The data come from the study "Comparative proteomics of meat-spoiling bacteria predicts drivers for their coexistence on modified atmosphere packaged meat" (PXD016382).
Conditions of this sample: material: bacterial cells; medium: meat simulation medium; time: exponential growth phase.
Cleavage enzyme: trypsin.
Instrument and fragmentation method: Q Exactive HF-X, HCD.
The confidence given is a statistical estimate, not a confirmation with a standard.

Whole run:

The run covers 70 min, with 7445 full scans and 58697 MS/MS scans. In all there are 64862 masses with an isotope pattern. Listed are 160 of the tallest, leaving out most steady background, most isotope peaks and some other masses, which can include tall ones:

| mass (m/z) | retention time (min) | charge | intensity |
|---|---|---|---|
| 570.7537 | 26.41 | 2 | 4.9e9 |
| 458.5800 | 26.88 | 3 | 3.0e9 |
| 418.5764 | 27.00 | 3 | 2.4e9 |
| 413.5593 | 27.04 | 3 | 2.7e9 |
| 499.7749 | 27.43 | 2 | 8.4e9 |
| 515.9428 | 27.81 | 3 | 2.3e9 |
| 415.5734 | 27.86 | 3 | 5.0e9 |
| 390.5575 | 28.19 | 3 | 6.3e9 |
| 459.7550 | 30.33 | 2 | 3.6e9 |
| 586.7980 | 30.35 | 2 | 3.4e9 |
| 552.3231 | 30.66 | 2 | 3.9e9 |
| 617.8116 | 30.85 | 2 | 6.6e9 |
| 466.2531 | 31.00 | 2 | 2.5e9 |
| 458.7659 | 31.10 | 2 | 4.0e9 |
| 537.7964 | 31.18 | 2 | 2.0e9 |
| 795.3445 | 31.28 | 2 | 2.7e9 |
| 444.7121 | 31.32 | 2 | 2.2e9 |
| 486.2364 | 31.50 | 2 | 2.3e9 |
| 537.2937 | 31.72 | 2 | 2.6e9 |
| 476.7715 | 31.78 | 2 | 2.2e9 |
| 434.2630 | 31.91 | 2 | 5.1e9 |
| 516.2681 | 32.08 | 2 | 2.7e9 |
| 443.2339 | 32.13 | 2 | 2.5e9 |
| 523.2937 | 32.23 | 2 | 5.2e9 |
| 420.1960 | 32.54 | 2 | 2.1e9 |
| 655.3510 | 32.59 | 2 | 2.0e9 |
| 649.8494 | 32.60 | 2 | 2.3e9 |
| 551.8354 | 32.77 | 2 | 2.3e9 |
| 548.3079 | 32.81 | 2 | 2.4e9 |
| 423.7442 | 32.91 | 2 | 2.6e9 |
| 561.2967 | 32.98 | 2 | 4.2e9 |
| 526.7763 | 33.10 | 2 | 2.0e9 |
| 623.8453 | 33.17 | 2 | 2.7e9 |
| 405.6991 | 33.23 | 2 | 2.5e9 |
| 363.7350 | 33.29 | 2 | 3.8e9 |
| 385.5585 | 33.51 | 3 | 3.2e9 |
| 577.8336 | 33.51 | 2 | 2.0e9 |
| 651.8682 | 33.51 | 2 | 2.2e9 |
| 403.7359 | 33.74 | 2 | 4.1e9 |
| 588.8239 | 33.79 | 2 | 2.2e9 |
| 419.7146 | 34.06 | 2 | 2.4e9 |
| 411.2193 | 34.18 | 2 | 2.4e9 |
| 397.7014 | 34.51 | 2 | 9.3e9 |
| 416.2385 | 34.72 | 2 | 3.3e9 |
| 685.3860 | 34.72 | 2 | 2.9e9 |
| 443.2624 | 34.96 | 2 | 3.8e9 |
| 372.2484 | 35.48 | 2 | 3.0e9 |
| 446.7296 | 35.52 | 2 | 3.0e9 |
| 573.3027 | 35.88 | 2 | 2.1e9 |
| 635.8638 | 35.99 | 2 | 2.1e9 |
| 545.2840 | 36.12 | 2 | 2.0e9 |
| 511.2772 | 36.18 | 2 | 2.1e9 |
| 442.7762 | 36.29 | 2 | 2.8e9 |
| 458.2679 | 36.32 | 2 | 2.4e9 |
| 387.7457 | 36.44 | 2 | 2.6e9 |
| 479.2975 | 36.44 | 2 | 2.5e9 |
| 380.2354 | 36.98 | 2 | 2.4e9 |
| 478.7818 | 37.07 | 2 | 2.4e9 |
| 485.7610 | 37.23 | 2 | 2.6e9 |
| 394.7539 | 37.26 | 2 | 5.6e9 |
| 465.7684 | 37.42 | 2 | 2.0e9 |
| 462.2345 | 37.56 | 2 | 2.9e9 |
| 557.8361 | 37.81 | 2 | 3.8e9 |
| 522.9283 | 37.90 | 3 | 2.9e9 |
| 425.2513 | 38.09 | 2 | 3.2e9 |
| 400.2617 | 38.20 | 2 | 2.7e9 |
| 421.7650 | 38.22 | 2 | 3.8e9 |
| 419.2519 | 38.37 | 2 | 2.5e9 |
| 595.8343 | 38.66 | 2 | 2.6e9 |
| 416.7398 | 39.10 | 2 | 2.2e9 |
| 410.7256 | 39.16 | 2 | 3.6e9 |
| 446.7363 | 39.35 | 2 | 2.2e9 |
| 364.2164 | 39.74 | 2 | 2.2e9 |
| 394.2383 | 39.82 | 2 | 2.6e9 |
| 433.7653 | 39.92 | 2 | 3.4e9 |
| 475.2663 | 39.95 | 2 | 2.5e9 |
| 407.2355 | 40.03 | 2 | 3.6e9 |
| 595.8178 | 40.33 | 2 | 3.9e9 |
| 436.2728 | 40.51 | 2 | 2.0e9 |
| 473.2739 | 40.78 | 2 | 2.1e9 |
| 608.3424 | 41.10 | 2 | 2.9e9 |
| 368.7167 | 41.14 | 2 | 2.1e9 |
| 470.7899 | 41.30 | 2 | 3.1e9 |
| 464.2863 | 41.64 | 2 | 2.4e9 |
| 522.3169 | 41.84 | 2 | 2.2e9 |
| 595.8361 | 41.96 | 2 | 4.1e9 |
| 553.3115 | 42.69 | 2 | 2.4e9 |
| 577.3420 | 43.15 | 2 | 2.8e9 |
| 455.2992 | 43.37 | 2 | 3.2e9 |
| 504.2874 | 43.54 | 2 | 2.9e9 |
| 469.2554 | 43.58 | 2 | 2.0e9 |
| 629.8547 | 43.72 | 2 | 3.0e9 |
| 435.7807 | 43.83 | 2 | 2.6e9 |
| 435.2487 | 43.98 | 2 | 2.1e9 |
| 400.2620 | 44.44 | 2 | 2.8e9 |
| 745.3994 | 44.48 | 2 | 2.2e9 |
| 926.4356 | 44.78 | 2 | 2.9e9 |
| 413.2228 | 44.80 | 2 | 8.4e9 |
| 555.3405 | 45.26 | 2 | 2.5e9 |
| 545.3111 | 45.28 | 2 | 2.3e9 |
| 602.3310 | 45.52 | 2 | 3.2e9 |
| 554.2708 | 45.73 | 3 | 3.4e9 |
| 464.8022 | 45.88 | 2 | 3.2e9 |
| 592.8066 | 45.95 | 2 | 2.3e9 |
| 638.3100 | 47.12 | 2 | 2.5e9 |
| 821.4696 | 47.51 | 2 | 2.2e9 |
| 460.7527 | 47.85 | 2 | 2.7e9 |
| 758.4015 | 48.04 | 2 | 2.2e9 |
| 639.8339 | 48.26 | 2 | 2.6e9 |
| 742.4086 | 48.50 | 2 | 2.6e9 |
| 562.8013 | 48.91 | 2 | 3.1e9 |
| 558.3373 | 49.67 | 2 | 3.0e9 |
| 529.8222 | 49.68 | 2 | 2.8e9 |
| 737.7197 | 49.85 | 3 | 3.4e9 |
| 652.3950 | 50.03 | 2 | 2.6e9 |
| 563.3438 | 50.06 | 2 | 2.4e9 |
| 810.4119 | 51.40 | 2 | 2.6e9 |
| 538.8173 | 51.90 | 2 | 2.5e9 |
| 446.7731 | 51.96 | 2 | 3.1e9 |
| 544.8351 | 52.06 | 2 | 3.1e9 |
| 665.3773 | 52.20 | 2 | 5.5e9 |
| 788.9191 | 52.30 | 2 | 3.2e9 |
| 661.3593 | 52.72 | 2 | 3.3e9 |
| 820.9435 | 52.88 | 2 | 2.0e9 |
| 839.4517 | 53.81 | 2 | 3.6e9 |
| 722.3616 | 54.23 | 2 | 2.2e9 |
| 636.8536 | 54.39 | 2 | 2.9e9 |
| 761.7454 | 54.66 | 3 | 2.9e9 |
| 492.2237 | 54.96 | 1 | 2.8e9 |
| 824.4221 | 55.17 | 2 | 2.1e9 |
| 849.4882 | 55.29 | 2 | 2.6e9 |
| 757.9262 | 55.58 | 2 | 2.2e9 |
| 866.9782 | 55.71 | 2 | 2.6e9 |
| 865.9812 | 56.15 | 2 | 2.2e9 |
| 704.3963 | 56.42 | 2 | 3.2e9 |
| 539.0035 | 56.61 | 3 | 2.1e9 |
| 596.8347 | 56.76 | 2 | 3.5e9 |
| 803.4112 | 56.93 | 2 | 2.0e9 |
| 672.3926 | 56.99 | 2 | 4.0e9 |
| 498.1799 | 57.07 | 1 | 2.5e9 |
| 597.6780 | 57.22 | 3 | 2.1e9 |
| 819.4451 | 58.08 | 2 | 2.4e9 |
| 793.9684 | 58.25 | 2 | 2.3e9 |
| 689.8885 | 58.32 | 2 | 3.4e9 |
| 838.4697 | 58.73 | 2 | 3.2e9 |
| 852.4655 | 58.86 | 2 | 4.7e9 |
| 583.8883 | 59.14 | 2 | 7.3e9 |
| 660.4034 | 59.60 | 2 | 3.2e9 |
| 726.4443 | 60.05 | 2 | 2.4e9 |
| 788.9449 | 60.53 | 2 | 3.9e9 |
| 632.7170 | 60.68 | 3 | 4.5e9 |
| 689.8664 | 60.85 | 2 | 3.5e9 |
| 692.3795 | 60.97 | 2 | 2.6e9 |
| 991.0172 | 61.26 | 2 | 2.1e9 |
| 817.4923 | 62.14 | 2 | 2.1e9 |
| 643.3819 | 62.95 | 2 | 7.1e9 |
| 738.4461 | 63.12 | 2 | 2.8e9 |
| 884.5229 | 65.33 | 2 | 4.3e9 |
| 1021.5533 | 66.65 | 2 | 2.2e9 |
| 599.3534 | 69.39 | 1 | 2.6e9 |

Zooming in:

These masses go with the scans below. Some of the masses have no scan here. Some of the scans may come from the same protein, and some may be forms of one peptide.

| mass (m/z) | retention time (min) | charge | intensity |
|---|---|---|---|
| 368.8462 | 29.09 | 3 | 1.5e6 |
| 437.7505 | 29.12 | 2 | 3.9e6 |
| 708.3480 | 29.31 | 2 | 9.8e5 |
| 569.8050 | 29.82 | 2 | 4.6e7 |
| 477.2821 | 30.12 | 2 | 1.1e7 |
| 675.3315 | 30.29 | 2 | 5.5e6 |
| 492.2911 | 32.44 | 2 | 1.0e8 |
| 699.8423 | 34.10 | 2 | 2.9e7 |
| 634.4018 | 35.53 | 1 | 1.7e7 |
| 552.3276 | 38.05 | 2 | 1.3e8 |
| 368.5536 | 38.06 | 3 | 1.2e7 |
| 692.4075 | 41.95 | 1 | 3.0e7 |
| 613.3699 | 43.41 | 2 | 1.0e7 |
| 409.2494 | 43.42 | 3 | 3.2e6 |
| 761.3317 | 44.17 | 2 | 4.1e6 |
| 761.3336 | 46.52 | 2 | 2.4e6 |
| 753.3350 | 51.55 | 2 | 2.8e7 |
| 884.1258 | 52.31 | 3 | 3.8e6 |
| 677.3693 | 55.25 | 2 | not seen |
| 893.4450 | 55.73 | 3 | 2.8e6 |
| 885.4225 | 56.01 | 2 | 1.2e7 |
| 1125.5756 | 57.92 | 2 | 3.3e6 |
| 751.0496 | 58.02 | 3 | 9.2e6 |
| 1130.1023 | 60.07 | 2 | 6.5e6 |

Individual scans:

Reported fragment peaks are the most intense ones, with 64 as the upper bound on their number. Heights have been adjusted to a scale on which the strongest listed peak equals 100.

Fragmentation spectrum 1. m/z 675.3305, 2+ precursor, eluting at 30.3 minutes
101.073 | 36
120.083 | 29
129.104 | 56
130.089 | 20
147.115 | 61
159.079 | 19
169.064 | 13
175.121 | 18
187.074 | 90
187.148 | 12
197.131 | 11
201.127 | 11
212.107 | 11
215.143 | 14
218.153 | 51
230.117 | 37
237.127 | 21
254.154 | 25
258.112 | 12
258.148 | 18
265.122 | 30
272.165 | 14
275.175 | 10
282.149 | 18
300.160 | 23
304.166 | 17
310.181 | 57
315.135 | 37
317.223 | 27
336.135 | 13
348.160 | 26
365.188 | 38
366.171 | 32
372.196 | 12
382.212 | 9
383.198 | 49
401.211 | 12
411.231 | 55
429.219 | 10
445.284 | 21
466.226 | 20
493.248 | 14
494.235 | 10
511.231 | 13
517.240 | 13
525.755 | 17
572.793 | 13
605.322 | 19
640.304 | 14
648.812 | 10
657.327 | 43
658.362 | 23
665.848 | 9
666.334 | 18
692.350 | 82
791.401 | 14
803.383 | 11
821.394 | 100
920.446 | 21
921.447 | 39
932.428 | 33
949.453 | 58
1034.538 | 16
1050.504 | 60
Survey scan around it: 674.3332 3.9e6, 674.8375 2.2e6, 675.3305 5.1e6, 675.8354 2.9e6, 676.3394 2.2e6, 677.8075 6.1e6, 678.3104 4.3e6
Marked peaks:
| m/z | ion |
|---|---|
| 101.07 | Q immonium |
| 129.10 | y1-H2O |
| 130.09 | y1-NH3 |
| 147.12 | y1 |
| 159.08 | a2 |
| 169.06 | b2-H2O |
| 187.07 | b2 |
| 187.15 | int LT-CO |
| 197.13 | int LT-H2O |
| 201.13 | y2-NH3 |
| 212.11 | int TQ-H2O |
| 215.14 | int LT |
| 218.15 | y2 |
| 230.12 | int TQ |
| 258.11 | int QE |
| 272.17 | a3 |
| 282.15 | b3-H2O |
| 300.16 | b3 |
| 317.22 | y3 |
| 383.20 | b4-H2O |
| 401.21 | b4 |
| 445.28 | y5 |
| 466.23 | y9-H2O(2+) |
| 517.24 | y10-NH3(2+) |
| 525.76 | y10(2+) |
| 605.32 | y6 |
| 640.30 | b6-H2O |
| 692.35 | y7 |
| 803.38 | y8-H2O |
| 821.39 | y8 |
| 932.43 | y9-NH3 |
| 949.45 | y9 |
| 1050.50 | y10 |
Proposed peptide: EGLTQESC[+57.0215]GAVAK, confident
From: Sensor histidine kinase (lytS, A0A1D2L0S9)

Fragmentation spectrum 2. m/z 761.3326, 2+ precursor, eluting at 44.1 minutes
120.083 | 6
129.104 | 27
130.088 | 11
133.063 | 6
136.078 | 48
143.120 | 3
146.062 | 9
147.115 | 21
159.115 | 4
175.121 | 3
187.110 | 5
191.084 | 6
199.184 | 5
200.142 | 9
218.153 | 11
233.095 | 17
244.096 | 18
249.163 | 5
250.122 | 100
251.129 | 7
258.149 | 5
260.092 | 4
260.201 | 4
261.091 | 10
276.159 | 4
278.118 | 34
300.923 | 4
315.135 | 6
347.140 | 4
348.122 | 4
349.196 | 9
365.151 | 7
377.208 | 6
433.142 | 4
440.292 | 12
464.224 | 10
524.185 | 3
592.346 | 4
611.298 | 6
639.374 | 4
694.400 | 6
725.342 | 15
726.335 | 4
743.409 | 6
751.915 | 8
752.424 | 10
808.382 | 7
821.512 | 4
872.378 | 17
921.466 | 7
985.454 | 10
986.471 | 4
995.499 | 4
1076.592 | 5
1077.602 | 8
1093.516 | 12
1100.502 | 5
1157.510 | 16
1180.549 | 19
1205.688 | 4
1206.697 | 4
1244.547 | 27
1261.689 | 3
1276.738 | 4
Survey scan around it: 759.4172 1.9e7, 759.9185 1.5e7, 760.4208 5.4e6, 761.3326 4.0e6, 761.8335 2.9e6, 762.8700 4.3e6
Marked peaks:
| m/z | ion |
|---|---|
| 120.08 | F immonium |
| 129.10 | y1-H2O |
| 130.09 | y1-NH3 |
| 136.08 | Y immonium |
| 147.12 | y1 |
| 200.14 | y2-H2O |
| 218.15 | y2 |
| 250.12 | a2 |
| 260.09 | int SGD |
| 261.09 | b2-NH3 |
| 278.12 | b2 |
| 347.14 | b3-H2O |
| 348.12 | b3-NH3 |
| 349.20 | y3 |
| 365.15 | b3 |
| 464.22 | y4 |
| 524.19 | int M[+15.9949]NFD |
| 611.30 | y5 |
| 725.34 | y6 |
| 808.38 | y7-CH4SO |
| 872.38 | y7 |
| 921.47 | y8-CH4SO |
| 985.45 | y8 |
| 1093.52 | y10-CH4SO |
| 1157.51 | y10 |
| 1180.55 | y11-CH4SO |
| 1244.55 | y11 |
Proposed peptide: NYSGDIM[+15.9949]NFDMAK, confident
From: Dihydroxyacetone kinase, N-terminal domain (dhaK, A0A2X0QPI5)

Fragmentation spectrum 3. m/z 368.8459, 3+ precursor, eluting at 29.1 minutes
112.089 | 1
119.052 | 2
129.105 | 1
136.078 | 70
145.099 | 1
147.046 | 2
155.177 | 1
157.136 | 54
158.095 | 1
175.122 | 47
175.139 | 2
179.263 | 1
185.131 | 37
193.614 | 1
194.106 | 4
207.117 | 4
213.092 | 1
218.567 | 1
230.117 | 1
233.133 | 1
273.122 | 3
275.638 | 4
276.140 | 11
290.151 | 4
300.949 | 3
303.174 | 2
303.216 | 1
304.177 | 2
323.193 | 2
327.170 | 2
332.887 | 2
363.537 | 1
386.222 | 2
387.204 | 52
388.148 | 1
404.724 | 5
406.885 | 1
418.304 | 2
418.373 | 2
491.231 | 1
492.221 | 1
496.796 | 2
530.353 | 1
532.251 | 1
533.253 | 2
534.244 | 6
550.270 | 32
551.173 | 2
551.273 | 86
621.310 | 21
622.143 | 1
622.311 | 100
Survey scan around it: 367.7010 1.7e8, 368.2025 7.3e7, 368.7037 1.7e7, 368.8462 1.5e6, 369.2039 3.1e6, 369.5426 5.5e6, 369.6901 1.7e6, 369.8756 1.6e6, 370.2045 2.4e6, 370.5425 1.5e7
Marked peaks: -
Proposed peptide: unknown

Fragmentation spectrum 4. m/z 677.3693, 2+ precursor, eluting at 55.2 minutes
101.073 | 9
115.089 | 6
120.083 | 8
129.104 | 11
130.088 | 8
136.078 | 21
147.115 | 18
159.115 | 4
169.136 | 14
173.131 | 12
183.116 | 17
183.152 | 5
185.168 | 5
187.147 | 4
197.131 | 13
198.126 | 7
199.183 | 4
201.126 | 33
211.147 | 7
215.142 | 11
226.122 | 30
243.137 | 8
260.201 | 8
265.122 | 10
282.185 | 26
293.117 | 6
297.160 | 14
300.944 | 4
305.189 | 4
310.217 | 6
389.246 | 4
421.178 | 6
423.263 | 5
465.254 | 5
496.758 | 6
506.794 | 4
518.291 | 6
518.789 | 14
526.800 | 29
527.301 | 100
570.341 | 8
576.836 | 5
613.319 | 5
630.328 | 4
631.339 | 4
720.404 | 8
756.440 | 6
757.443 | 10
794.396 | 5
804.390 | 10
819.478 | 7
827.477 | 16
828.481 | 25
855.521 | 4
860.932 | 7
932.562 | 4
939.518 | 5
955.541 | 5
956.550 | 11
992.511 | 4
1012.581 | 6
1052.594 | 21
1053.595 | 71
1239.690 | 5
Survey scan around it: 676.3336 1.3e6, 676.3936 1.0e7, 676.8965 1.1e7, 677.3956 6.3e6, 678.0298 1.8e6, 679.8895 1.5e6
Marked peaks:
| m/z | ion |
|---|---|
| 101.07 | Q immonium |
| 129.10 | y1-H2O |
| 130.09 | y1-NH3 |
| 136.08 | Y immonium |
| 147.12 | y1 |
| 265.12 | a2 |
| 293.12 | b2 |
| 389.25 | y3 |
| 421.18 | b3 |
| 720.40 | y6 |
| 819.48 | y7 |
| 932.56 | y8 |
Proposed peptide: YEQLVSMIIEK picked at isotope +1, fairly confident
From: Beta-glucoside-specific PTS enzyme IIABC component (bglP, A0A2X0QGA7)

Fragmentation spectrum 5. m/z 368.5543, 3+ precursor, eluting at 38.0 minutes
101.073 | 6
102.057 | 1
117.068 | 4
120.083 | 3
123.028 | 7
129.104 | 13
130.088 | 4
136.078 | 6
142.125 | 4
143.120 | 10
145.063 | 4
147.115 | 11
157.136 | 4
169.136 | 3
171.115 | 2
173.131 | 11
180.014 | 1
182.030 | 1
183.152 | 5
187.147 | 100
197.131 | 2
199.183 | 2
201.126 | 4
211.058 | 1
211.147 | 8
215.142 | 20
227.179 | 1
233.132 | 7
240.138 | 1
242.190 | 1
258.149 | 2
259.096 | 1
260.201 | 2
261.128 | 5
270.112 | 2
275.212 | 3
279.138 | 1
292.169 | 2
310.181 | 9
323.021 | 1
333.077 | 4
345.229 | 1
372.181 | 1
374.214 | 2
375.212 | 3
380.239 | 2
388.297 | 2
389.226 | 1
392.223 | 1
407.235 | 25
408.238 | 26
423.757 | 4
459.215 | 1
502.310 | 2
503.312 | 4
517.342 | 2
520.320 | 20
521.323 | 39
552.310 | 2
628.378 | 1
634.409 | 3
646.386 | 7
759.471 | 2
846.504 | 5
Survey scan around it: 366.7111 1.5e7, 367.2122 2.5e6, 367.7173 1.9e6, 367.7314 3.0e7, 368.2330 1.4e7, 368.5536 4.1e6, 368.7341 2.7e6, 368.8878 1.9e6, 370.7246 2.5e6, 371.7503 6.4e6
Marked peaks:
| m/z | ion |
|---|---|
| 102.06 | E immonium |
| 117.07 | a2 |
| 129.10 | y1-H2O |
| 130.09 | y1-NH3 |
| 145.06 | b2 |
| 147.12 | y1 |
| 240.14 | b3-H2O |
| 258.15 | b3 |
| 275.21 | y2 |
| 380.24 | y6(2+) |
| 388.30 | y3 |
| 423.76 | y7(2+) |
| 517.34 | y4 |
| 628.38 | y5-H2O |
| 646.39 | y5 |
| 759.47 | y6 |
| 846.50 | y7 |
Proposed peptide: SGLSLEEIKK, fairly confident
From: Dihydroxyacetone kinase, N-terminal domain (dhaK, A0A2X0QPI5)

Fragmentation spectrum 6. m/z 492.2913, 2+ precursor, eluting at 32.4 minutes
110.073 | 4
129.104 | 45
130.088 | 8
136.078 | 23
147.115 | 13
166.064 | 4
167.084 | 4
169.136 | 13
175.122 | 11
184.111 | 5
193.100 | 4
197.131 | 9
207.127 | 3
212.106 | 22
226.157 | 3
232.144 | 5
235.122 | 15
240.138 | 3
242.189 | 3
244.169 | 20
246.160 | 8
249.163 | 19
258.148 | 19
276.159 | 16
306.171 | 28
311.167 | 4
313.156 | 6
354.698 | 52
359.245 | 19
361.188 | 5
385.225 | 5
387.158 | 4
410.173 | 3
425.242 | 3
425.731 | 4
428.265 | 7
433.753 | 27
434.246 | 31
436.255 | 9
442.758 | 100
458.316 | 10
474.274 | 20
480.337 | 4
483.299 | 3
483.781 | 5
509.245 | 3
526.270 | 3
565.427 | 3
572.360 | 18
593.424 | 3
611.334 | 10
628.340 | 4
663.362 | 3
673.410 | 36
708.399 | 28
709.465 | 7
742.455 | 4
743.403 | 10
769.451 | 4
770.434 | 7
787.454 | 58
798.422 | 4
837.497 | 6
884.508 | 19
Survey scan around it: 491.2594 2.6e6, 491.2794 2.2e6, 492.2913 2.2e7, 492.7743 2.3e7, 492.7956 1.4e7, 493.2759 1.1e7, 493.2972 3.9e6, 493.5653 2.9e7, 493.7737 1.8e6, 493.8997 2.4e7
Marked peaks:
| m/z | ion |
|---|---|
| 169.14 | a2 |
| 175.12 | y1 |
| 184.11 | int PN-CO |
| 197.13 | b2 |
| 212.11 | int PN |
| 246.16 | y2 |
| 313.16 | int PNT |
| 359.25 | y3 |
| 385.23 | y7-H2O(2+) |
| 433.75 | y8-H2O(2+) |
| 434.25 | y8-NH3(2+) |
| 442.76 | y8(2+) |
| 458.32 | y4 |
| 483.78 | p-NH3(2+) |
| 509.25 | b5-NH3 |
| 526.27 | b5 |
| 572.36 | y5 |
| 673.41 | y6 |
| 770.43 | y7-NH3 |
| 787.45 | y7 |
| 884.51 | y8 |
Proposed peptide: VPNTNVIAR, confident
From: Dihydroxyacetone kinase, N-terminal domain (dhaK, A0A2X0QPI5)

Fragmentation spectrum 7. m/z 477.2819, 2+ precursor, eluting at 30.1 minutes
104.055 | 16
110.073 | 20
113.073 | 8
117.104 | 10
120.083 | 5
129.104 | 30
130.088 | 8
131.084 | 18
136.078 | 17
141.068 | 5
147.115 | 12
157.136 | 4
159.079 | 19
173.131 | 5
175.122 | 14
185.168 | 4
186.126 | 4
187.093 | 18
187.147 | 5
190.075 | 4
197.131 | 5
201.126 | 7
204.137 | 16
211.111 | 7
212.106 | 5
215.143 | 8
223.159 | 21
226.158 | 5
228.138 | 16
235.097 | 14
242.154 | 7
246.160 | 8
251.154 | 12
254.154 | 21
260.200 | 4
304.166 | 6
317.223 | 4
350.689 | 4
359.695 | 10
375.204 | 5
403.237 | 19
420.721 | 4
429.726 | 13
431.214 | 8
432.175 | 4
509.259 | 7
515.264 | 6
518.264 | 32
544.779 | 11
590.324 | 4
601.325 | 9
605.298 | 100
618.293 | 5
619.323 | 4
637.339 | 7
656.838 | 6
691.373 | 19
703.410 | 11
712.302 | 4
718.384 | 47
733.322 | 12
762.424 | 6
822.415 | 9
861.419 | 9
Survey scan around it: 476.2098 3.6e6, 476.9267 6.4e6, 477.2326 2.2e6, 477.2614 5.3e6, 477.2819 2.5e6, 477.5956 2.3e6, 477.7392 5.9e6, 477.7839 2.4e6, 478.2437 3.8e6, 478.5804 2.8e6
Marked peaks:
| m/z | ion |
|---|---|
| 110.07 | H immonium |
| 129.10 | y1-H2O |
| 130.09 | y1-NH3 |
| 147.12 | y1 |
| 186.13 | y2-H2O |
| 204.14 | y2 |
| 223.16 | a2 |
| 251.15 | b2 |
| 317.22 | y3 |
| 619.32 | b6-H2O |
| 637.34 | b6 |
| 703.41 | y7 |
Proposed peptide: HIVDTAIGK, confident
From: Peptidase S51 dipeptidase E (BTBSAS_140004, A0A1D2L3E9)

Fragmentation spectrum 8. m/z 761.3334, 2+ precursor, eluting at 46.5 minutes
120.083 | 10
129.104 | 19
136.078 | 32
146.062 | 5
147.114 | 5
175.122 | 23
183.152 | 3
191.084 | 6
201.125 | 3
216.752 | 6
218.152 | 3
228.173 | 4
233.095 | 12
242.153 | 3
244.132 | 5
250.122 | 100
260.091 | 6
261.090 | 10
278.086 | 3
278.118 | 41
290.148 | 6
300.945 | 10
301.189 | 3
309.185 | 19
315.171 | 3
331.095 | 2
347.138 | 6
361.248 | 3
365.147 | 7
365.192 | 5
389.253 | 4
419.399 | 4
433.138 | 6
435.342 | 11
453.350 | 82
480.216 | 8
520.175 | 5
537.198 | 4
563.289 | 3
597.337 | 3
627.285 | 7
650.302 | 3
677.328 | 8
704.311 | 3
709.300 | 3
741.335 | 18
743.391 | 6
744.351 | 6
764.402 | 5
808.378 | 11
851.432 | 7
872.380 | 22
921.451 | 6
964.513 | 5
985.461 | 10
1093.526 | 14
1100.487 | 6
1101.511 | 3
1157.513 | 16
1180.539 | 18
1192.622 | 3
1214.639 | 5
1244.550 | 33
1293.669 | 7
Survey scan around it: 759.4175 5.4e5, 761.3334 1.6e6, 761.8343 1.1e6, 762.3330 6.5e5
The same precursor as scan 2, but 2 min later. A modification may sit on another residue here, which would move the fragments between the two sites. Shared peaks include that scan's b2, b3, y1, y2, y7, y8, y10 and y11.
Marked peaks:
| m/z | ion |
|---|---|
| 120.08 | F immonium |
| 129.10 | y1-H2O |
| 136.08 | Y immonium |
| 147.11 | y1 |
| 201.13 | y2-NH3 |
| 218.15 | y2 |
| 250.12 | a2 |
| 260.09 | int SGD |
| 261.09 | b2-NH3 |
| 278.12 | b2 |
| 301.19 | y3-CH4SO |
| 347.14 | b3-H2O |
| 365.15 | b3 |
| 365.19 | y3 |
| 480.22 | y4 |
| 520.18 | b5-NH3 |
| 537.20 | b5 |
| 563.29 | y5-CH4SO |
| 627.29 | y5 |
| 704.31 | y12(2+) |
| 741.34 | y6 |
| 808.38 | y7-CH4SO |
| 872.38 | y7 |
| 985.46 | y8 |
| 1100.49 | y9 |
| 1157.51 | y10 |
| 1180.54 | y11-CH4SO |
| 1244.55 | y11 |
Proposed peptide: NYSGDIMNFDM[+15.9949]AK, confident
From: Dihydroxyacetone kinase, N-terminal domain (dhaK, A0A2X0QPI5)

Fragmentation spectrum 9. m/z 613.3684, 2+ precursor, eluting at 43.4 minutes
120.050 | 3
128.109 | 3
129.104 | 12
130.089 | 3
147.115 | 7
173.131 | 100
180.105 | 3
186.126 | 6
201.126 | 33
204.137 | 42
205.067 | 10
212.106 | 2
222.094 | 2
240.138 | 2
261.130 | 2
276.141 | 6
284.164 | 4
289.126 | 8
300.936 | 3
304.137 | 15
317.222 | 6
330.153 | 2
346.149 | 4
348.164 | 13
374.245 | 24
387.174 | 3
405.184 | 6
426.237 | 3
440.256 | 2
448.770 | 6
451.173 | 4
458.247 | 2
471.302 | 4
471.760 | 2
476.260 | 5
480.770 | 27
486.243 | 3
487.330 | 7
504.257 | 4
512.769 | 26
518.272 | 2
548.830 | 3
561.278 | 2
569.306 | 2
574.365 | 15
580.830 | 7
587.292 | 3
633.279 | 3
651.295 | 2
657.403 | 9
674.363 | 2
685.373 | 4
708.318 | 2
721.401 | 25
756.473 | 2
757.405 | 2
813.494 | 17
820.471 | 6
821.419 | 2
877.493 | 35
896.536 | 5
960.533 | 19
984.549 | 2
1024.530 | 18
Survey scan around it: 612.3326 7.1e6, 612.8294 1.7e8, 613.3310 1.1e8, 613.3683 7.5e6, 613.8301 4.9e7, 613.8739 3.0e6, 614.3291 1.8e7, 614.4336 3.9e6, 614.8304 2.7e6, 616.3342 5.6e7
Marked peaks:
| m/z | ion |
|---|---|
| 130.09 | y1-NH3 |
| 147.12 | y1 |
| 374.25 | y3 |
| 984.55 | y9 |
Proposed peptide: KIADDLVPNIK, fairly confident
From: Dihydroxyacetone kinase, N-terminal domain (dhaK, A0A2X0QPI5)

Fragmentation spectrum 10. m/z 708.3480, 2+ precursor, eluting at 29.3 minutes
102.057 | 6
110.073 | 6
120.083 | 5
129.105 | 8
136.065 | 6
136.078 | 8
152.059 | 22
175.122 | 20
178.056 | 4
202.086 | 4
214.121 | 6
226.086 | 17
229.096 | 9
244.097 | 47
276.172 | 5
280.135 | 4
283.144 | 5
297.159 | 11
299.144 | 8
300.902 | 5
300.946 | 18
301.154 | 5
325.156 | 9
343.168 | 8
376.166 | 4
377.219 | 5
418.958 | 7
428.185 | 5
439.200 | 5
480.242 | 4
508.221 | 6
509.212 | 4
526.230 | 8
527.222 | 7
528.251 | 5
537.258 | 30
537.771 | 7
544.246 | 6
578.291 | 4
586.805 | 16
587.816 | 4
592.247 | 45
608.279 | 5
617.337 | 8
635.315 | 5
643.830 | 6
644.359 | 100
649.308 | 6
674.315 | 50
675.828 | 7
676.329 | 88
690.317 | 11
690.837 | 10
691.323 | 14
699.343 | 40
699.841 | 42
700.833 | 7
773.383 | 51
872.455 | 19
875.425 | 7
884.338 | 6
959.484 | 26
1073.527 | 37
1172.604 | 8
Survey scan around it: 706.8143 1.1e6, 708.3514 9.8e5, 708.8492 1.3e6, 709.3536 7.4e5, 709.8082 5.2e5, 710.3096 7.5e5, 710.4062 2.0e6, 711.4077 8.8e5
Marked peaks:
| m/z | ion |
|---|---|
| 102.06 | a1 |
| 110.07 | H immonium |
| 175.12 | y1 |
| 202.09 | int NS |
| 214.12 | int NV |
| 226.09 | b2-H2O |
| 244.10 | b2 |
| 276.17 | y2 |
| 283.14 | int VNS-H2O |
| 301.15 | int VNS |
| 325.16 | b3-H2O |
| 343.17 | b3 |
| 377.22 | y3 |
| 439.20 | b4-H2O |
| 480.24 | y8(2+) |
| 526.23 | b5-H2O |
| 527.22 | b5-NH3 |
| 537.26 | y9(2+) |
| 544.25 | b5 |
| 578.29 | y10-NH3(2+) |
| 586.81 | y10(2+) |
| 635.32 | y11-NH3(2+) |
| 643.83 | y11(2+) |
| 674.32 | y5 |
| 699.34 | p-H2O(2+) |
| 699.84 | p-NH3(2+) |
| 773.38 | y6 |
| 872.46 | y7 |
| 959.48 | y8 |
| 1073.53 | y9 |
| 1172.60 | y10 |
Proposed peptide: ENVNSVVHC[+57.0215]TTR, confident
From: Beta-glucoside-specific PTS enzyme IIABC component (bglP, A0A2X0QGA7)

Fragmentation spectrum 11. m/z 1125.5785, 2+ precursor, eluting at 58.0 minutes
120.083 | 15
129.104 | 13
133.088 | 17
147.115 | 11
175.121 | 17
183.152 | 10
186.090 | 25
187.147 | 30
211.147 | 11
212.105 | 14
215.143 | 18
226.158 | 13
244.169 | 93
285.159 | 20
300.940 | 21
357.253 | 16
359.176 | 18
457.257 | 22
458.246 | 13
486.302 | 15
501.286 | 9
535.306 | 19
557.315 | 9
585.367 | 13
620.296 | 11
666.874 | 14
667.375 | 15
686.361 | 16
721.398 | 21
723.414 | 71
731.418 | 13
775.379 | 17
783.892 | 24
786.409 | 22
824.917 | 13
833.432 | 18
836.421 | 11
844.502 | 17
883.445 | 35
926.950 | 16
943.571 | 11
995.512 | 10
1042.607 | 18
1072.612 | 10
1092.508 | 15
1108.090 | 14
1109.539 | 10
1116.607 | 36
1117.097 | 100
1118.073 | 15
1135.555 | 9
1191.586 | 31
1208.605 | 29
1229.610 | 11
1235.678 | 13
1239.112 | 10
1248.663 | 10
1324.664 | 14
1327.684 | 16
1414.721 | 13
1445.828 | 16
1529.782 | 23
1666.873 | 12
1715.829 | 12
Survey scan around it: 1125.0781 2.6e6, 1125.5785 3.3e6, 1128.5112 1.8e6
Marked peaks:
| m/z | ion |
|---|---|
| 120.08 | F immonium |
| 175.12 | y1 |
| 186.09 | b2 |
| 285.16 | b3 |
| 535.31 | b5 |
| 836.42 | b7 |
| 883.45 | y7 |
| 926.95 | y15(2+) |
| 1327.68 | y11 |
| 1414.72 | y12 |
| 1715.83 | y14 |
Proposed peptide: GQVIHWDSPFSIPVEGYYR, fairly confident
From: tRNA pseudouridine synthase A (truA, A0A2X0RTB3)

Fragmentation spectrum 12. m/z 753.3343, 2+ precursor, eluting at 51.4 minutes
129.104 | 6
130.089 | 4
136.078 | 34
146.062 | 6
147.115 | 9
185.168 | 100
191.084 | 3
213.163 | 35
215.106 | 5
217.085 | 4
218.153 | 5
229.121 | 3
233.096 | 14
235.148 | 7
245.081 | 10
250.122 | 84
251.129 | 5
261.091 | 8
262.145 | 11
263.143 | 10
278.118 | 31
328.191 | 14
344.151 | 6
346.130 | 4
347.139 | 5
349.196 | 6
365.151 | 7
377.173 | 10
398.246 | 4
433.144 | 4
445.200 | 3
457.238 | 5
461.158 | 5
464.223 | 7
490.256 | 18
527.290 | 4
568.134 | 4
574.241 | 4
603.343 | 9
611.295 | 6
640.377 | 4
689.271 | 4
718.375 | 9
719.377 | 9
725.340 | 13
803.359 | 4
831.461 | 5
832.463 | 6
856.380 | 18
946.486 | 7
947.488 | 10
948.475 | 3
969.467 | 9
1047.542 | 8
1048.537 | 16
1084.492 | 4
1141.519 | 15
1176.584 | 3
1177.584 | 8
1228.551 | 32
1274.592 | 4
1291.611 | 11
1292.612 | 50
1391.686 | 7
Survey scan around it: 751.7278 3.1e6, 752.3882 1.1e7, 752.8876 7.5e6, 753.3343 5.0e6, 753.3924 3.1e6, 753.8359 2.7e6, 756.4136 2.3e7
Relative to scan 2, this peptide measures about 16.00 Da lighter. Recurring here: scan 2's b2, b3, y1, y2, y3, y4, y5 and y6. Shifted by that mass: that scan's y7 to 856.38, y8 to 969.47, y10 to 1141.52, y11 to 1228.55.
Marked peaks:
| m/z | ion |
|---|---|
| 129.10 | y1-H2O |
| 130.09 | y1-NH3 |
| 136.08 | Y immonium |
| 147.12 | y1 |
| 218.15 | y2 |
| 250.12 | a2 |
| 261.09 | b2-NH3 |
| 278.12 | b2 |
| 347.14 | b3-H2O |
| 349.20 | y3 |
| 365.15 | b3 |
| 464.22 | y4 |
| 611.30 | y5 |
| 725.34 | y6 |
| 856.38 | y7 |
| 969.47 | y8 |
| 1084.49 | y9 |
| 1141.52 | y10 |
| 1228.55 | y11 |
Proposed peptide: NYSGDIMNFDMAK, confident
From: Dihydroxyacetone kinase, N-terminal domain (dhaK, A0A2X0QPI5)
Apparently also in the isolation window: IVDETDIDILDDK, charge 2, m/z 752.39; its peaks: b2 213.16, y2 262.15, b3 328.19, y3 377.17, b4 457.24, y4 490.26, y5 603.34, y6 718.38, y7 831.46, y8 946.49, y9 1047.54, y10 1176.58, y11 1291.61

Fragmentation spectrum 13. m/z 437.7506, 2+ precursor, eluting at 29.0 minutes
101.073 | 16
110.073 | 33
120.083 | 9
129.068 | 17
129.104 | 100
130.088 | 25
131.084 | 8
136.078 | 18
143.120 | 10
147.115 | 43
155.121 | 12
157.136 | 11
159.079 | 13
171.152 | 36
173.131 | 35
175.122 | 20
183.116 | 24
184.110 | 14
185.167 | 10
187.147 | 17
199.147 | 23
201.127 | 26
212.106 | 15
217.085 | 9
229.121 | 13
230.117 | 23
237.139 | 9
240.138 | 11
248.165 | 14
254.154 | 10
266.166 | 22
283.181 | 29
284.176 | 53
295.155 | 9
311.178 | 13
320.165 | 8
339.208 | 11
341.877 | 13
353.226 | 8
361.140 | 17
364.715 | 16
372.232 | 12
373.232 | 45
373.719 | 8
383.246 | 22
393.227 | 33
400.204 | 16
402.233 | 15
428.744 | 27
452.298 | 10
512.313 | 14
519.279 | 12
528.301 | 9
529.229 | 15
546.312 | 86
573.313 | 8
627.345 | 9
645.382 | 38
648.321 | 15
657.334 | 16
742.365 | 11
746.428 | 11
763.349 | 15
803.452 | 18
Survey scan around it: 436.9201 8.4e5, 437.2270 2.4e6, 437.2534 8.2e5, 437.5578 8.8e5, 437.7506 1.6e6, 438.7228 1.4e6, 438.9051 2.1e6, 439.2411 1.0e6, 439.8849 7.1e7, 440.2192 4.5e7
Marked peaks:
| m/z | ion |
|---|---|
| 101.07 | a2 |
| 110.07 | H immonium |
| 129.07 | b2 |
| 129.10 | y1-H2O |
| 130.09 | y1-NH3 |
| 131.08 | int GT-CO |
| 136.08 | Y immonium |
| 147.12 | y1 |
| 159.08 | int GT |
| 173.13 | int TV-CO |
| 183.12 | int TV-H2O |
| 201.13 | int TV |
| 212.11 | b3-H2O |
| 230.12 | b3 |
| 237.14 | int VH |
| 266.17 | y2-H2O |
| 284.18 | y2 |
| 311.18 | b4-H2O |
| 364.72 | y6-H2O(2+) |
| 373.72 | y6(2+) |
| 383.25 | y3 |
| 393.23 | y7-H2O(2+) |
| 400.20 | int YVH |
| 402.23 | y7(2+) |
| 428.74 | p-H2O(2+) |
| 528.30 | y4-H2O |
| 546.31 | y4 |
| 573.31 | b6-H2O |
| 645.38 | y5 |
| 746.43 | y6 |
| 803.45 | y7 |
Proposed peptide: AGTVYVHK, confident
From: Dihydroxyacetone kinase, N-terminal domain (dhaK, A0A2X0QPI5)

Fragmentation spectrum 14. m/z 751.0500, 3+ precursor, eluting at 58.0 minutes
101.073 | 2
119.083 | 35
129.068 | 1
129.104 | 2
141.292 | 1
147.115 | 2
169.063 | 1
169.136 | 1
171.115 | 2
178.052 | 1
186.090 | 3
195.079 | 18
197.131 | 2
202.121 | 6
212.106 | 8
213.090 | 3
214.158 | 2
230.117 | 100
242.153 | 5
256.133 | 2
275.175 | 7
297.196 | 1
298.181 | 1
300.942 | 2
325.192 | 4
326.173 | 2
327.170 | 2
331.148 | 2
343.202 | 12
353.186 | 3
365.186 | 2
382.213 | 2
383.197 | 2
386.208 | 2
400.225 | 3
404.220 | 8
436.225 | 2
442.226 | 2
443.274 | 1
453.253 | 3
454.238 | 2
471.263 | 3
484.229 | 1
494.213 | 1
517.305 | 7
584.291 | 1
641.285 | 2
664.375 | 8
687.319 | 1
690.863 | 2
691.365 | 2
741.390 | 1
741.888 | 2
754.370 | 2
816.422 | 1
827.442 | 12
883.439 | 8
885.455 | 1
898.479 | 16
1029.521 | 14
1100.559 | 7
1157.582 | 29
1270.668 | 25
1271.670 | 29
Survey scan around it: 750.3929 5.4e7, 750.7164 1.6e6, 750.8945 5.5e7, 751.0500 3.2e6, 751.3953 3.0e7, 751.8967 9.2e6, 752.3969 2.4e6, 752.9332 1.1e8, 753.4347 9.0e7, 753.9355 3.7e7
Marked peaks:
| m/z | ion |
|---|---|
| 101.07 | Q immonium |
| 169.06 | b2-NH3 |
| 186.09 | b2 |
| 442.23 | y7(2+) |
| 484.23 | y3-NH3 |
| 584.29 | b10(2+) |
| 687.32 | y5 |
| 883.44 | y7 |
Proposed peptide: GQVIHWDSPFSIPVEGYYR picked at isotope +1, tentative
From: tRNA pseudouridine synthase A (truA, A0A2X0RTB3), if the peptide is right

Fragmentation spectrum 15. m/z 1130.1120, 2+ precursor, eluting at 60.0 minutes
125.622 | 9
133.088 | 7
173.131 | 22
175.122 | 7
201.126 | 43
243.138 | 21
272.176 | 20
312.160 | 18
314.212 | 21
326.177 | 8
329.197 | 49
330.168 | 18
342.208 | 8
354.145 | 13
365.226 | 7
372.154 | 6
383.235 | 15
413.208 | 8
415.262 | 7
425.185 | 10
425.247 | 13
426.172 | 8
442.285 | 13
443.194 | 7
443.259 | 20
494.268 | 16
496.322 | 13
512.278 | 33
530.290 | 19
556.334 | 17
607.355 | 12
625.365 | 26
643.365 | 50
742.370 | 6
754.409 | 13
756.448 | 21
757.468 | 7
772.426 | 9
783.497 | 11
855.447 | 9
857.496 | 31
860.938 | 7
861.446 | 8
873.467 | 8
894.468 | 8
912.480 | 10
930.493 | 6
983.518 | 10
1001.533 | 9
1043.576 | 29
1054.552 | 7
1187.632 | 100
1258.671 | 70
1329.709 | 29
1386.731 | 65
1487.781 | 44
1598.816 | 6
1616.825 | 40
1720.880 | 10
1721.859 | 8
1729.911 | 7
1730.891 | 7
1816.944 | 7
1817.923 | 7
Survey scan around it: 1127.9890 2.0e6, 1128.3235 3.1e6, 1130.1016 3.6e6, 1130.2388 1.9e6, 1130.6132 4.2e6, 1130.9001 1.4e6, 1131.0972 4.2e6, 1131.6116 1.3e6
Marked peaks:
| m/z | ion |
|---|---|
| 173.13 | a2 |
| 175.12 | y1 |
| 201.13 | b2 |
| 243.14 | int LE |
| 272.18 | y2 |
| 314.21 | b3 |
| 329.20 | y3 |
| 342.21 | int VLE |
| 415.26 | a4 |
| 425.25 | b4-H2O |
| 442.29 | y4 |
| 443.26 | b4 |
| 512.28 | b5-H2O |
| 530.29 | b5 |
| 556.33 | y5 |
| 625.37 | b6-H2O |
| 754.41 | b7-H2O |
| 756.45 | y7 |
| 772.43 | b7 |
| 857.50 | y8 |
| 873.47 | b8 |
| 912.48 | b9-H2O |
| 930.49 | b9 |
| 983.52 | b10-H2O |
| 1001.53 | b10 |
| 1043.58 | y9 |
| 1054.55 | b11-H2O |
| 1187.63 | y11 |
| 1258.67 | y12 |
| 1329.71 | y13 |
| 1386.73 | y14 |
| 1487.78 | y15 |
| 1598.82 | b16-H2O |
| 1616.83 | b16 |
| 1729.91 | y17 |
| 1816.94 | y18 |
| 1817.92 | b18 |
Proposed peptide: TVLESIETGAAGSWTLSNLGPR, fairly confident
From: Beta-hydroxyacid dehydrogenase (Acts on 3-hydroxypropionate with NADP) (ohaC, A0A1D2LZN7)
Apparently also in the isolation window: ENQALGQAVENAEVDVPEVMIEQETEM[+15.9949]LKK, charge 3, m/z 1129.90; its peaks: b3 372.15, b4 443.19, y7 894.47, y14 1720.88

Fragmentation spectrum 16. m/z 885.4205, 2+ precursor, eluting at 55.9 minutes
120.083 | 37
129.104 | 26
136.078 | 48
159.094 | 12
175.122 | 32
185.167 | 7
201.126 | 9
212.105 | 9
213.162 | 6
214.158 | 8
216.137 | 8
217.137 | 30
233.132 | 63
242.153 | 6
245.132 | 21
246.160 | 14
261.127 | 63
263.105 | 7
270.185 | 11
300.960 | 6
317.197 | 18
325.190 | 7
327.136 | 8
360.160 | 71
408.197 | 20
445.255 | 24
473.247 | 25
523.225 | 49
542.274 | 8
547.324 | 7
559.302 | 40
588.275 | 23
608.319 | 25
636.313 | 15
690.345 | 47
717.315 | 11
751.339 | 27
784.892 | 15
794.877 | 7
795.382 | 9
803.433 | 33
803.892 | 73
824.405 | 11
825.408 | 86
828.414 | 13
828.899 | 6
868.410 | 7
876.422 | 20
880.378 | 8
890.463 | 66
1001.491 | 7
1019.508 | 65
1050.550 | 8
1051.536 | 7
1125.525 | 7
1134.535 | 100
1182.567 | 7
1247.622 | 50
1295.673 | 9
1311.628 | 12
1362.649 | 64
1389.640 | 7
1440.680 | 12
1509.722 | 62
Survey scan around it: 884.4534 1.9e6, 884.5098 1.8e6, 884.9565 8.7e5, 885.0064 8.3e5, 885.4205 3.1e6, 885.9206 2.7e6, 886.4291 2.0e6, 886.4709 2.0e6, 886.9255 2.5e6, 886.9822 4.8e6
Marked peaks:
| m/z | ion |
|---|---|
| 120.08 | F immonium |
| 136.08 | Y immonium |
| 175.12 | y1 |
| 201.13 | int SL |
| 217.14 | int PF-CO |
| 233.13 | a2 |
| 245.13 | int PF |
| 246.16 | y2 |
| 261.13 | b2 |
| 263.11 | int FD |
| 317.20 | y3 |
| 360.16 | int PFD |
| 408.20 | b3 |
| 445.26 | y4 |
| 473.25 | int PFDL |
| 523.23 | b4 |
| 542.27 | y5-NH3 |
| 559.30 | y5 |
| 588.28 | int PFDLD |
| 608.32 | a5 |
| 636.31 | b5 |
| 690.35 | y6 |
| 717.32 | int PFDLDE |
| 751.34 | b6 |
| 795.38 | y14-NH3(2+) |
| 803.43 | y7 |
| 803.89 | y14(2+) |
| 876.42 | p-H2O(2+) |
| 880.38 | b7 |
| 890.46 | y8 |
| 1001.49 | y9-H2O |
| 1019.51 | y9 |
| 1134.54 | y10 |
| 1247.62 | y11 |
| 1362.65 | y12 |
| 1509.72 | y13 |
Proposed peptide: YPFDLDESLMNQAAR, fairly confident
From: tRNA pseudouridine synthase A (truA, A0A2X0RTB3)

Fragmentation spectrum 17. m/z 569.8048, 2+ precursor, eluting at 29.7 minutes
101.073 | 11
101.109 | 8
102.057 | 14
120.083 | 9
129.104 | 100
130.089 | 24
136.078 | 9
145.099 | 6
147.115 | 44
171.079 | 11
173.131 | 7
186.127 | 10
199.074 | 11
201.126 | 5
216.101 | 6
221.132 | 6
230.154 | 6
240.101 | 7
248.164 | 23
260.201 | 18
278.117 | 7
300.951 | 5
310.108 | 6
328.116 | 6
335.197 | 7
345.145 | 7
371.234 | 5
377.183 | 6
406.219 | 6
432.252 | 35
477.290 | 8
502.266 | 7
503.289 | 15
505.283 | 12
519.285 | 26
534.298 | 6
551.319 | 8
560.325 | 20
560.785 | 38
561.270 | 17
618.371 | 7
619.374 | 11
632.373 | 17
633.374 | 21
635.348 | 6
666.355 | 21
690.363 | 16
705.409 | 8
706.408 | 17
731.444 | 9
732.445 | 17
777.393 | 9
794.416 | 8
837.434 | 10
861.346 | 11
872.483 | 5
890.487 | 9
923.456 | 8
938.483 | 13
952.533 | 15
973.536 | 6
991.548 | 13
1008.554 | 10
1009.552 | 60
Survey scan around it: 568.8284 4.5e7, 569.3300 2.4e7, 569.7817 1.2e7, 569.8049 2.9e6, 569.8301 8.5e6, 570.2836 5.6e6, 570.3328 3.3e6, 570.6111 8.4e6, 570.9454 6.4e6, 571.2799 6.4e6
Marked peaks:
| m/z | ion |
|---|---|
| 102.06 | a1 |
| 120.08 | F immonium |
| 130.09 | y1-NH3 |
| 136.08 | Y immonium |
| 147.12 | y1 |
| 216.10 | a2 |
| 260.20 | y2 |
| 560.79 | p-H2O(2+) |
| 561.27 | p-NH3(2+) |
| 1009.55 | y8 |
Proposed peptide: ENYPDLFIK, tentative / VTTFGQQTTR, doubtful
Different peptides fit this precursor.
From: tRNA (Adenine(22)-N(1))-methyltransferase TrmK (RAK27_04770, A0AAW9JZA4, Carnobacterium maltaromaticum), if the peptide is right

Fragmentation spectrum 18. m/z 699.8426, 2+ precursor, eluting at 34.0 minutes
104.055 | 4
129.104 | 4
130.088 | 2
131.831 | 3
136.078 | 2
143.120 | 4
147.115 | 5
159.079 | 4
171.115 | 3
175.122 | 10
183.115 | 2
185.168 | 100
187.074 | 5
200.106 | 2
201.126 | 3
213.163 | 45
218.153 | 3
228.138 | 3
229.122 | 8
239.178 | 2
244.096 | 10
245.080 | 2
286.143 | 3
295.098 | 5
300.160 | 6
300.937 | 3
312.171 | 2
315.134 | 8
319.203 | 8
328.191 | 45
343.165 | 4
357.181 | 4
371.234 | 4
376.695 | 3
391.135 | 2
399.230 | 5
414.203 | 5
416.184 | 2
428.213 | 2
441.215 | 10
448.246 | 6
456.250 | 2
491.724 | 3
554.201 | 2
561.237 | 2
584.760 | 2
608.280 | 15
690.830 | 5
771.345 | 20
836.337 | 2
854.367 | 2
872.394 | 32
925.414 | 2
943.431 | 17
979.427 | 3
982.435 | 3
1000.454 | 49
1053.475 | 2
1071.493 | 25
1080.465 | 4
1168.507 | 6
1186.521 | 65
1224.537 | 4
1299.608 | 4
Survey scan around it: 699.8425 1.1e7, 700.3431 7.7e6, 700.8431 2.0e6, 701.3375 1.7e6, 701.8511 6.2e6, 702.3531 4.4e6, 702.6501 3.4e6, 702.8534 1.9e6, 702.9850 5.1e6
Marked peaks:
| m/z | ion |
|---|---|
| 129.10 | y1-H2O |
| 130.09 | y1-NH3 |
| 136.08 | Y immonium |
| 147.12 | y1 |
| 159.08 | int DA-CO |
| 185.17 | a2 |
| 187.07 | int DA |
| 200.11 | int AGA |
| 201.13 | y2-NH3 |
| 213.16 | b2 |
| 218.15 | y2 |
| 229.12 | int LD |
| 244.10 | int DAG |
| 300.16 | int LDA |
| 315.13 | int DAGA |
| 319.20 | y3 |
| 328.19 | b3 |
| 357.18 | int LDAG |
| 371.23 | a4 |
| 391.14 | int C[+57.0215]ET |
| 399.23 | b4 |
| 448.25 | y4 |
| 456.25 | b5 |
| 491.72 | y9-H2O(2+) |
| 554.20 | int TYC[+57.0215]E |
| 584.76 | y11-H2O(2+) |
| 608.28 | y5 |
| 690.83 | p-H2O(2+) |
| 771.35 | y6 |
| 872.39 | y7 |
| 925.41 | y8-H2O |
| 943.43 | y8 |
| 982.44 | y9-H2O |
| 1000.45 | y9 |
| 1053.48 | y10-H2O |
| 1071.49 | y10 |
| 1168.51 | y11-H2O |
| 1186.52 | y11 |
| 1299.61 | y12 |
Proposed peptide: VLDAGATYC[+57.0215]ETAK, confident
From: Beta-hydroxyacid dehydrogenase (Acts on 3-hydroxypropionate with NADP) (ohaC, A0A1D2LZN7)

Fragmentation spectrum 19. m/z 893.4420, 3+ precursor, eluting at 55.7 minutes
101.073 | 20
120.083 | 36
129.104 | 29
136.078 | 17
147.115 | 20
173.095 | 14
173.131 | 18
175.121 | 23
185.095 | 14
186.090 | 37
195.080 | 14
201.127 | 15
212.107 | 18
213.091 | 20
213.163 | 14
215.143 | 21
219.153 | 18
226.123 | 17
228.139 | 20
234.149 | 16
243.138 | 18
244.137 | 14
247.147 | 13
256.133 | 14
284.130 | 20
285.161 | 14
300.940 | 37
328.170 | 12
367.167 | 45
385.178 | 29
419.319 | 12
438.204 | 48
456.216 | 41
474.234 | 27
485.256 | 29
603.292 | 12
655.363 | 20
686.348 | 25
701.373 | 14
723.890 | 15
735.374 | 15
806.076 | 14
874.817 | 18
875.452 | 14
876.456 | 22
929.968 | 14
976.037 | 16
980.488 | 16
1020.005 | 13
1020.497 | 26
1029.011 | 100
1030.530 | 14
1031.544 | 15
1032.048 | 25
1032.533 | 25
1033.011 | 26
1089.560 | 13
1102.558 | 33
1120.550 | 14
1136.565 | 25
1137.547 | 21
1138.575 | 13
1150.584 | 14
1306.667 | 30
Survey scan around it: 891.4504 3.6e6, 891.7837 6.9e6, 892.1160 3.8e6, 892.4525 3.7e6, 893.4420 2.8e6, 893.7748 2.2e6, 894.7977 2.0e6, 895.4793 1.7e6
Marked peaks:
| m/z | ion |
|---|---|
| 101.07 | Q immonium |
| 120.08 | F immonium |
| 136.08 | Y immonium |
| 175.12 | y1 |
| 213.09 | b2-H2O |
| 284.13 | b3-H2O |
| 285.16 | int GIN |
| 385.18 | b4-H2O |
| 456.22 | b5-H2O |
| 485.26 | y3 |
| 603.29 | b6-H2O |
| 655.36 | y5 |
| 735.37 | y12(2+) |
| 875.45 | y7-H2O |
| 876.46 | y7-NH3 |
| 929.97 | y15(2+) |
| 980.49 | y16(2+) |
| 1020.01 | y17-H2O(2+) |
| 1020.50 | y17-NH3(2+) |
| 1029.01 | y17(2+) |
| 1102.56 | y18(2+) |
| 1136.57 | y9 |
| 1306.67 | y11 |
Proposed peptide: ETATAFPTFQNYGINEHTGIYFR picked at isotope +1, fairly confident
From: Peptidase S51 dipeptidase E (BTBSAS_140004, A0A1D2L3E9)

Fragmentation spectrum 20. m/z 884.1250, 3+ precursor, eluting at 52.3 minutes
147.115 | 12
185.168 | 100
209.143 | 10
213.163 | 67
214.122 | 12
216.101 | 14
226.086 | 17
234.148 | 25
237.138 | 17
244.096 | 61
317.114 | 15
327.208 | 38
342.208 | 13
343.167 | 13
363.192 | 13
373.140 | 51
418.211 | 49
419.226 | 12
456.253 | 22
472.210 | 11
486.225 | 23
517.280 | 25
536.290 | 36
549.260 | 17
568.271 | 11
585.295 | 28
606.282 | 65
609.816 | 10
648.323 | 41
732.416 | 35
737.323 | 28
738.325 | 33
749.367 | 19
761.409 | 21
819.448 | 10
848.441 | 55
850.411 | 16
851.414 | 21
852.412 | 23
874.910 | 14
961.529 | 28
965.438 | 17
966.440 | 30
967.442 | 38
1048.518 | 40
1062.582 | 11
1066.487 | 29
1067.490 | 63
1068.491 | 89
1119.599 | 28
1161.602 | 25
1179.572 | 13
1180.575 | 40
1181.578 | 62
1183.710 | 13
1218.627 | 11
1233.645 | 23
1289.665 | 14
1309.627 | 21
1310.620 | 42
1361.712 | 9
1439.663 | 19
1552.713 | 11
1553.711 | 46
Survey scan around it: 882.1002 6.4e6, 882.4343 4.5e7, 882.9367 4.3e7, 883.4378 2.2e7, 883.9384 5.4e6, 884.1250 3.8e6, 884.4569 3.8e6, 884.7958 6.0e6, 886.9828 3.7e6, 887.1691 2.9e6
Marked peaks:
| m/z | ion |
|---|---|
| 209.14 | a2 |
| 214.12 | int VGG |
| 226.09 | int GGE-H2O |
| 237.14 | b2 |
| 244.10 | int GGE |
| 317.11 | int SGGD |
| 343.17 | int GGDI |
| 418.21 | y4 |
| 517.28 | y5 |
| 536.29 | b5 |
| 609.82 | b13(2+) |
| 648.32 | y6 |
| 732.42 | b7 |
| 761.41 | y7 |
| 819.45 | b8 |
| 848.44 | y8 |
| 961.53 | y9 |
| 1048.52 | b11 |
| 1062.58 | y10 |
| 1119.60 | y11 |
| 1161.60 | b12 |
| 1218.63 | b13 |
| 1233.65 | y12 |
| 1289.67 | b14 |
| 1361.71 | y13 |
Proposed peptide: HVLDAPVSGGDIGAQNGTLSIMVGGER, confident
From: Beta-hydroxyacid dehydrogenase (Acts on 3-hydroxypropionate with NADP) (ohaC, A0A1D2LZN7)

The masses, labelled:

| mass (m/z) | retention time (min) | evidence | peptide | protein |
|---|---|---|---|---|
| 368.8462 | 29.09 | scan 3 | unknown | - |
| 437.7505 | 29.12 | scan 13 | AGTVYVHK | dhaK |
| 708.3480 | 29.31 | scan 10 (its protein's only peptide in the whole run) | ENVNSVVHC[+57.0215]TTR | bglP (rests on one peptide) |
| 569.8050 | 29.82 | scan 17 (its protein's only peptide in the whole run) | ENYPDLFIK (only a guess) | tRNA (Adenine(22)-N(1))-methyltransferase TrmK (A0AAW9JZA4), if the peptide is right (rests on one peptide) |
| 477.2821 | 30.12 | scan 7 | HIVDTAIGK | Peptidase S51 dipeptidase E (A0A1D2L3E9) |
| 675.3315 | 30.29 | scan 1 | EGLTQESC[+57.0215]GAVAK | lytS |
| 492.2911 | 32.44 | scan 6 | VPNTNVIAR | dhaK |
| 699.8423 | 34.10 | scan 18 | VLDAGATYC[+57.0215]ETAK | ohaC |
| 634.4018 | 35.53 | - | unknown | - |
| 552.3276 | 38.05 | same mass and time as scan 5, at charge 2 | SGLSLEEIKK | dhaK |
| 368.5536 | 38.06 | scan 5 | SGLSLEEIKK | dhaK |
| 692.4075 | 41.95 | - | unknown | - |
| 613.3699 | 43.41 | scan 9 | KIADDLVPNIK | dhaK |
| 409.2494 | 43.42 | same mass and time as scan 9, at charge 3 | KIADDLVPNIK | dhaK |
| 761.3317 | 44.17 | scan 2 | NYSGDIM[+15.9949]NFDMAK | dhaK |
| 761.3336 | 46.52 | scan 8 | NYSGDIMNFDM[+15.9949]AK | dhaK |
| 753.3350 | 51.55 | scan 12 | NYSGDIMNFDMAK | dhaK |
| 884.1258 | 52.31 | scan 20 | HVLDAPVSGGDIGAQNGTLSIMVGGER | ohaC |
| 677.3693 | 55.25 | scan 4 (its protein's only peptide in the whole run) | YEQLVSMIIEK picked at isotope +1 | bglP (rests on one peptide) |
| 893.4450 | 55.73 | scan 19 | ETATAFPTFQNYGINEHTGIYFR picked at isotope +1 | Peptidase S51 dipeptidase E (A0A1D2L3E9) |
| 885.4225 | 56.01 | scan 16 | YPFDLDESLMNQAAR | truA |
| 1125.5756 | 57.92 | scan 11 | GQVIHWDSPFSIPVEGYYR | truA |
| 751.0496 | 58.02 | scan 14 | GQVIHWDSPFSIPVEGYYR picked at isotope +1 (only a guess) | truA, if the peptide is right |
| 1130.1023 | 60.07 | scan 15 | TVLESIETGAAGSWTLSNLGPR | ohaC |

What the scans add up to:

- Scans 2, 5, 6, 8, 9, 12 and 13: 5 peptides of Dihydroxyacetone kinase, N-terminal domain (dhaK, A0A2X0QPI5). These scans cover residues 30-38, 105-117, 151-158 and 166-185 of its 329 residues.
- Scans 4 and 10: 2 peptides of Beta-glucoside-specific PTS enzyme IIABC component (bglP, A0A2X0QGA7). These scans cover residues 3-13 and 18-29 of its 637 residues.
- Scans 7 and 19: 2 peptides of Peptidase S51 dipeptidase E (BTBSAS_140004, A0A1D2L3E9). These scans cover residues 100-108 and 175-197 of its 243 residues.
- Scans 11 and 16: 2 peptides of tRNA pseudouridine synthase A (truA, A0A2X0RTB3). These scans cover residues 60-78 and 132-146 of its 252 residues. Scan 14 may belong here too.
- Scans 15, 18 and 20: 3 peptides of Beta-hydroxyacid dehydrogenase (Acts on 3-hydroxypropionate with NADP) (ohaC, A0A1D2LZN7). These scans cover residues 40-52, 115-141 and 201-222 of its 289 residues.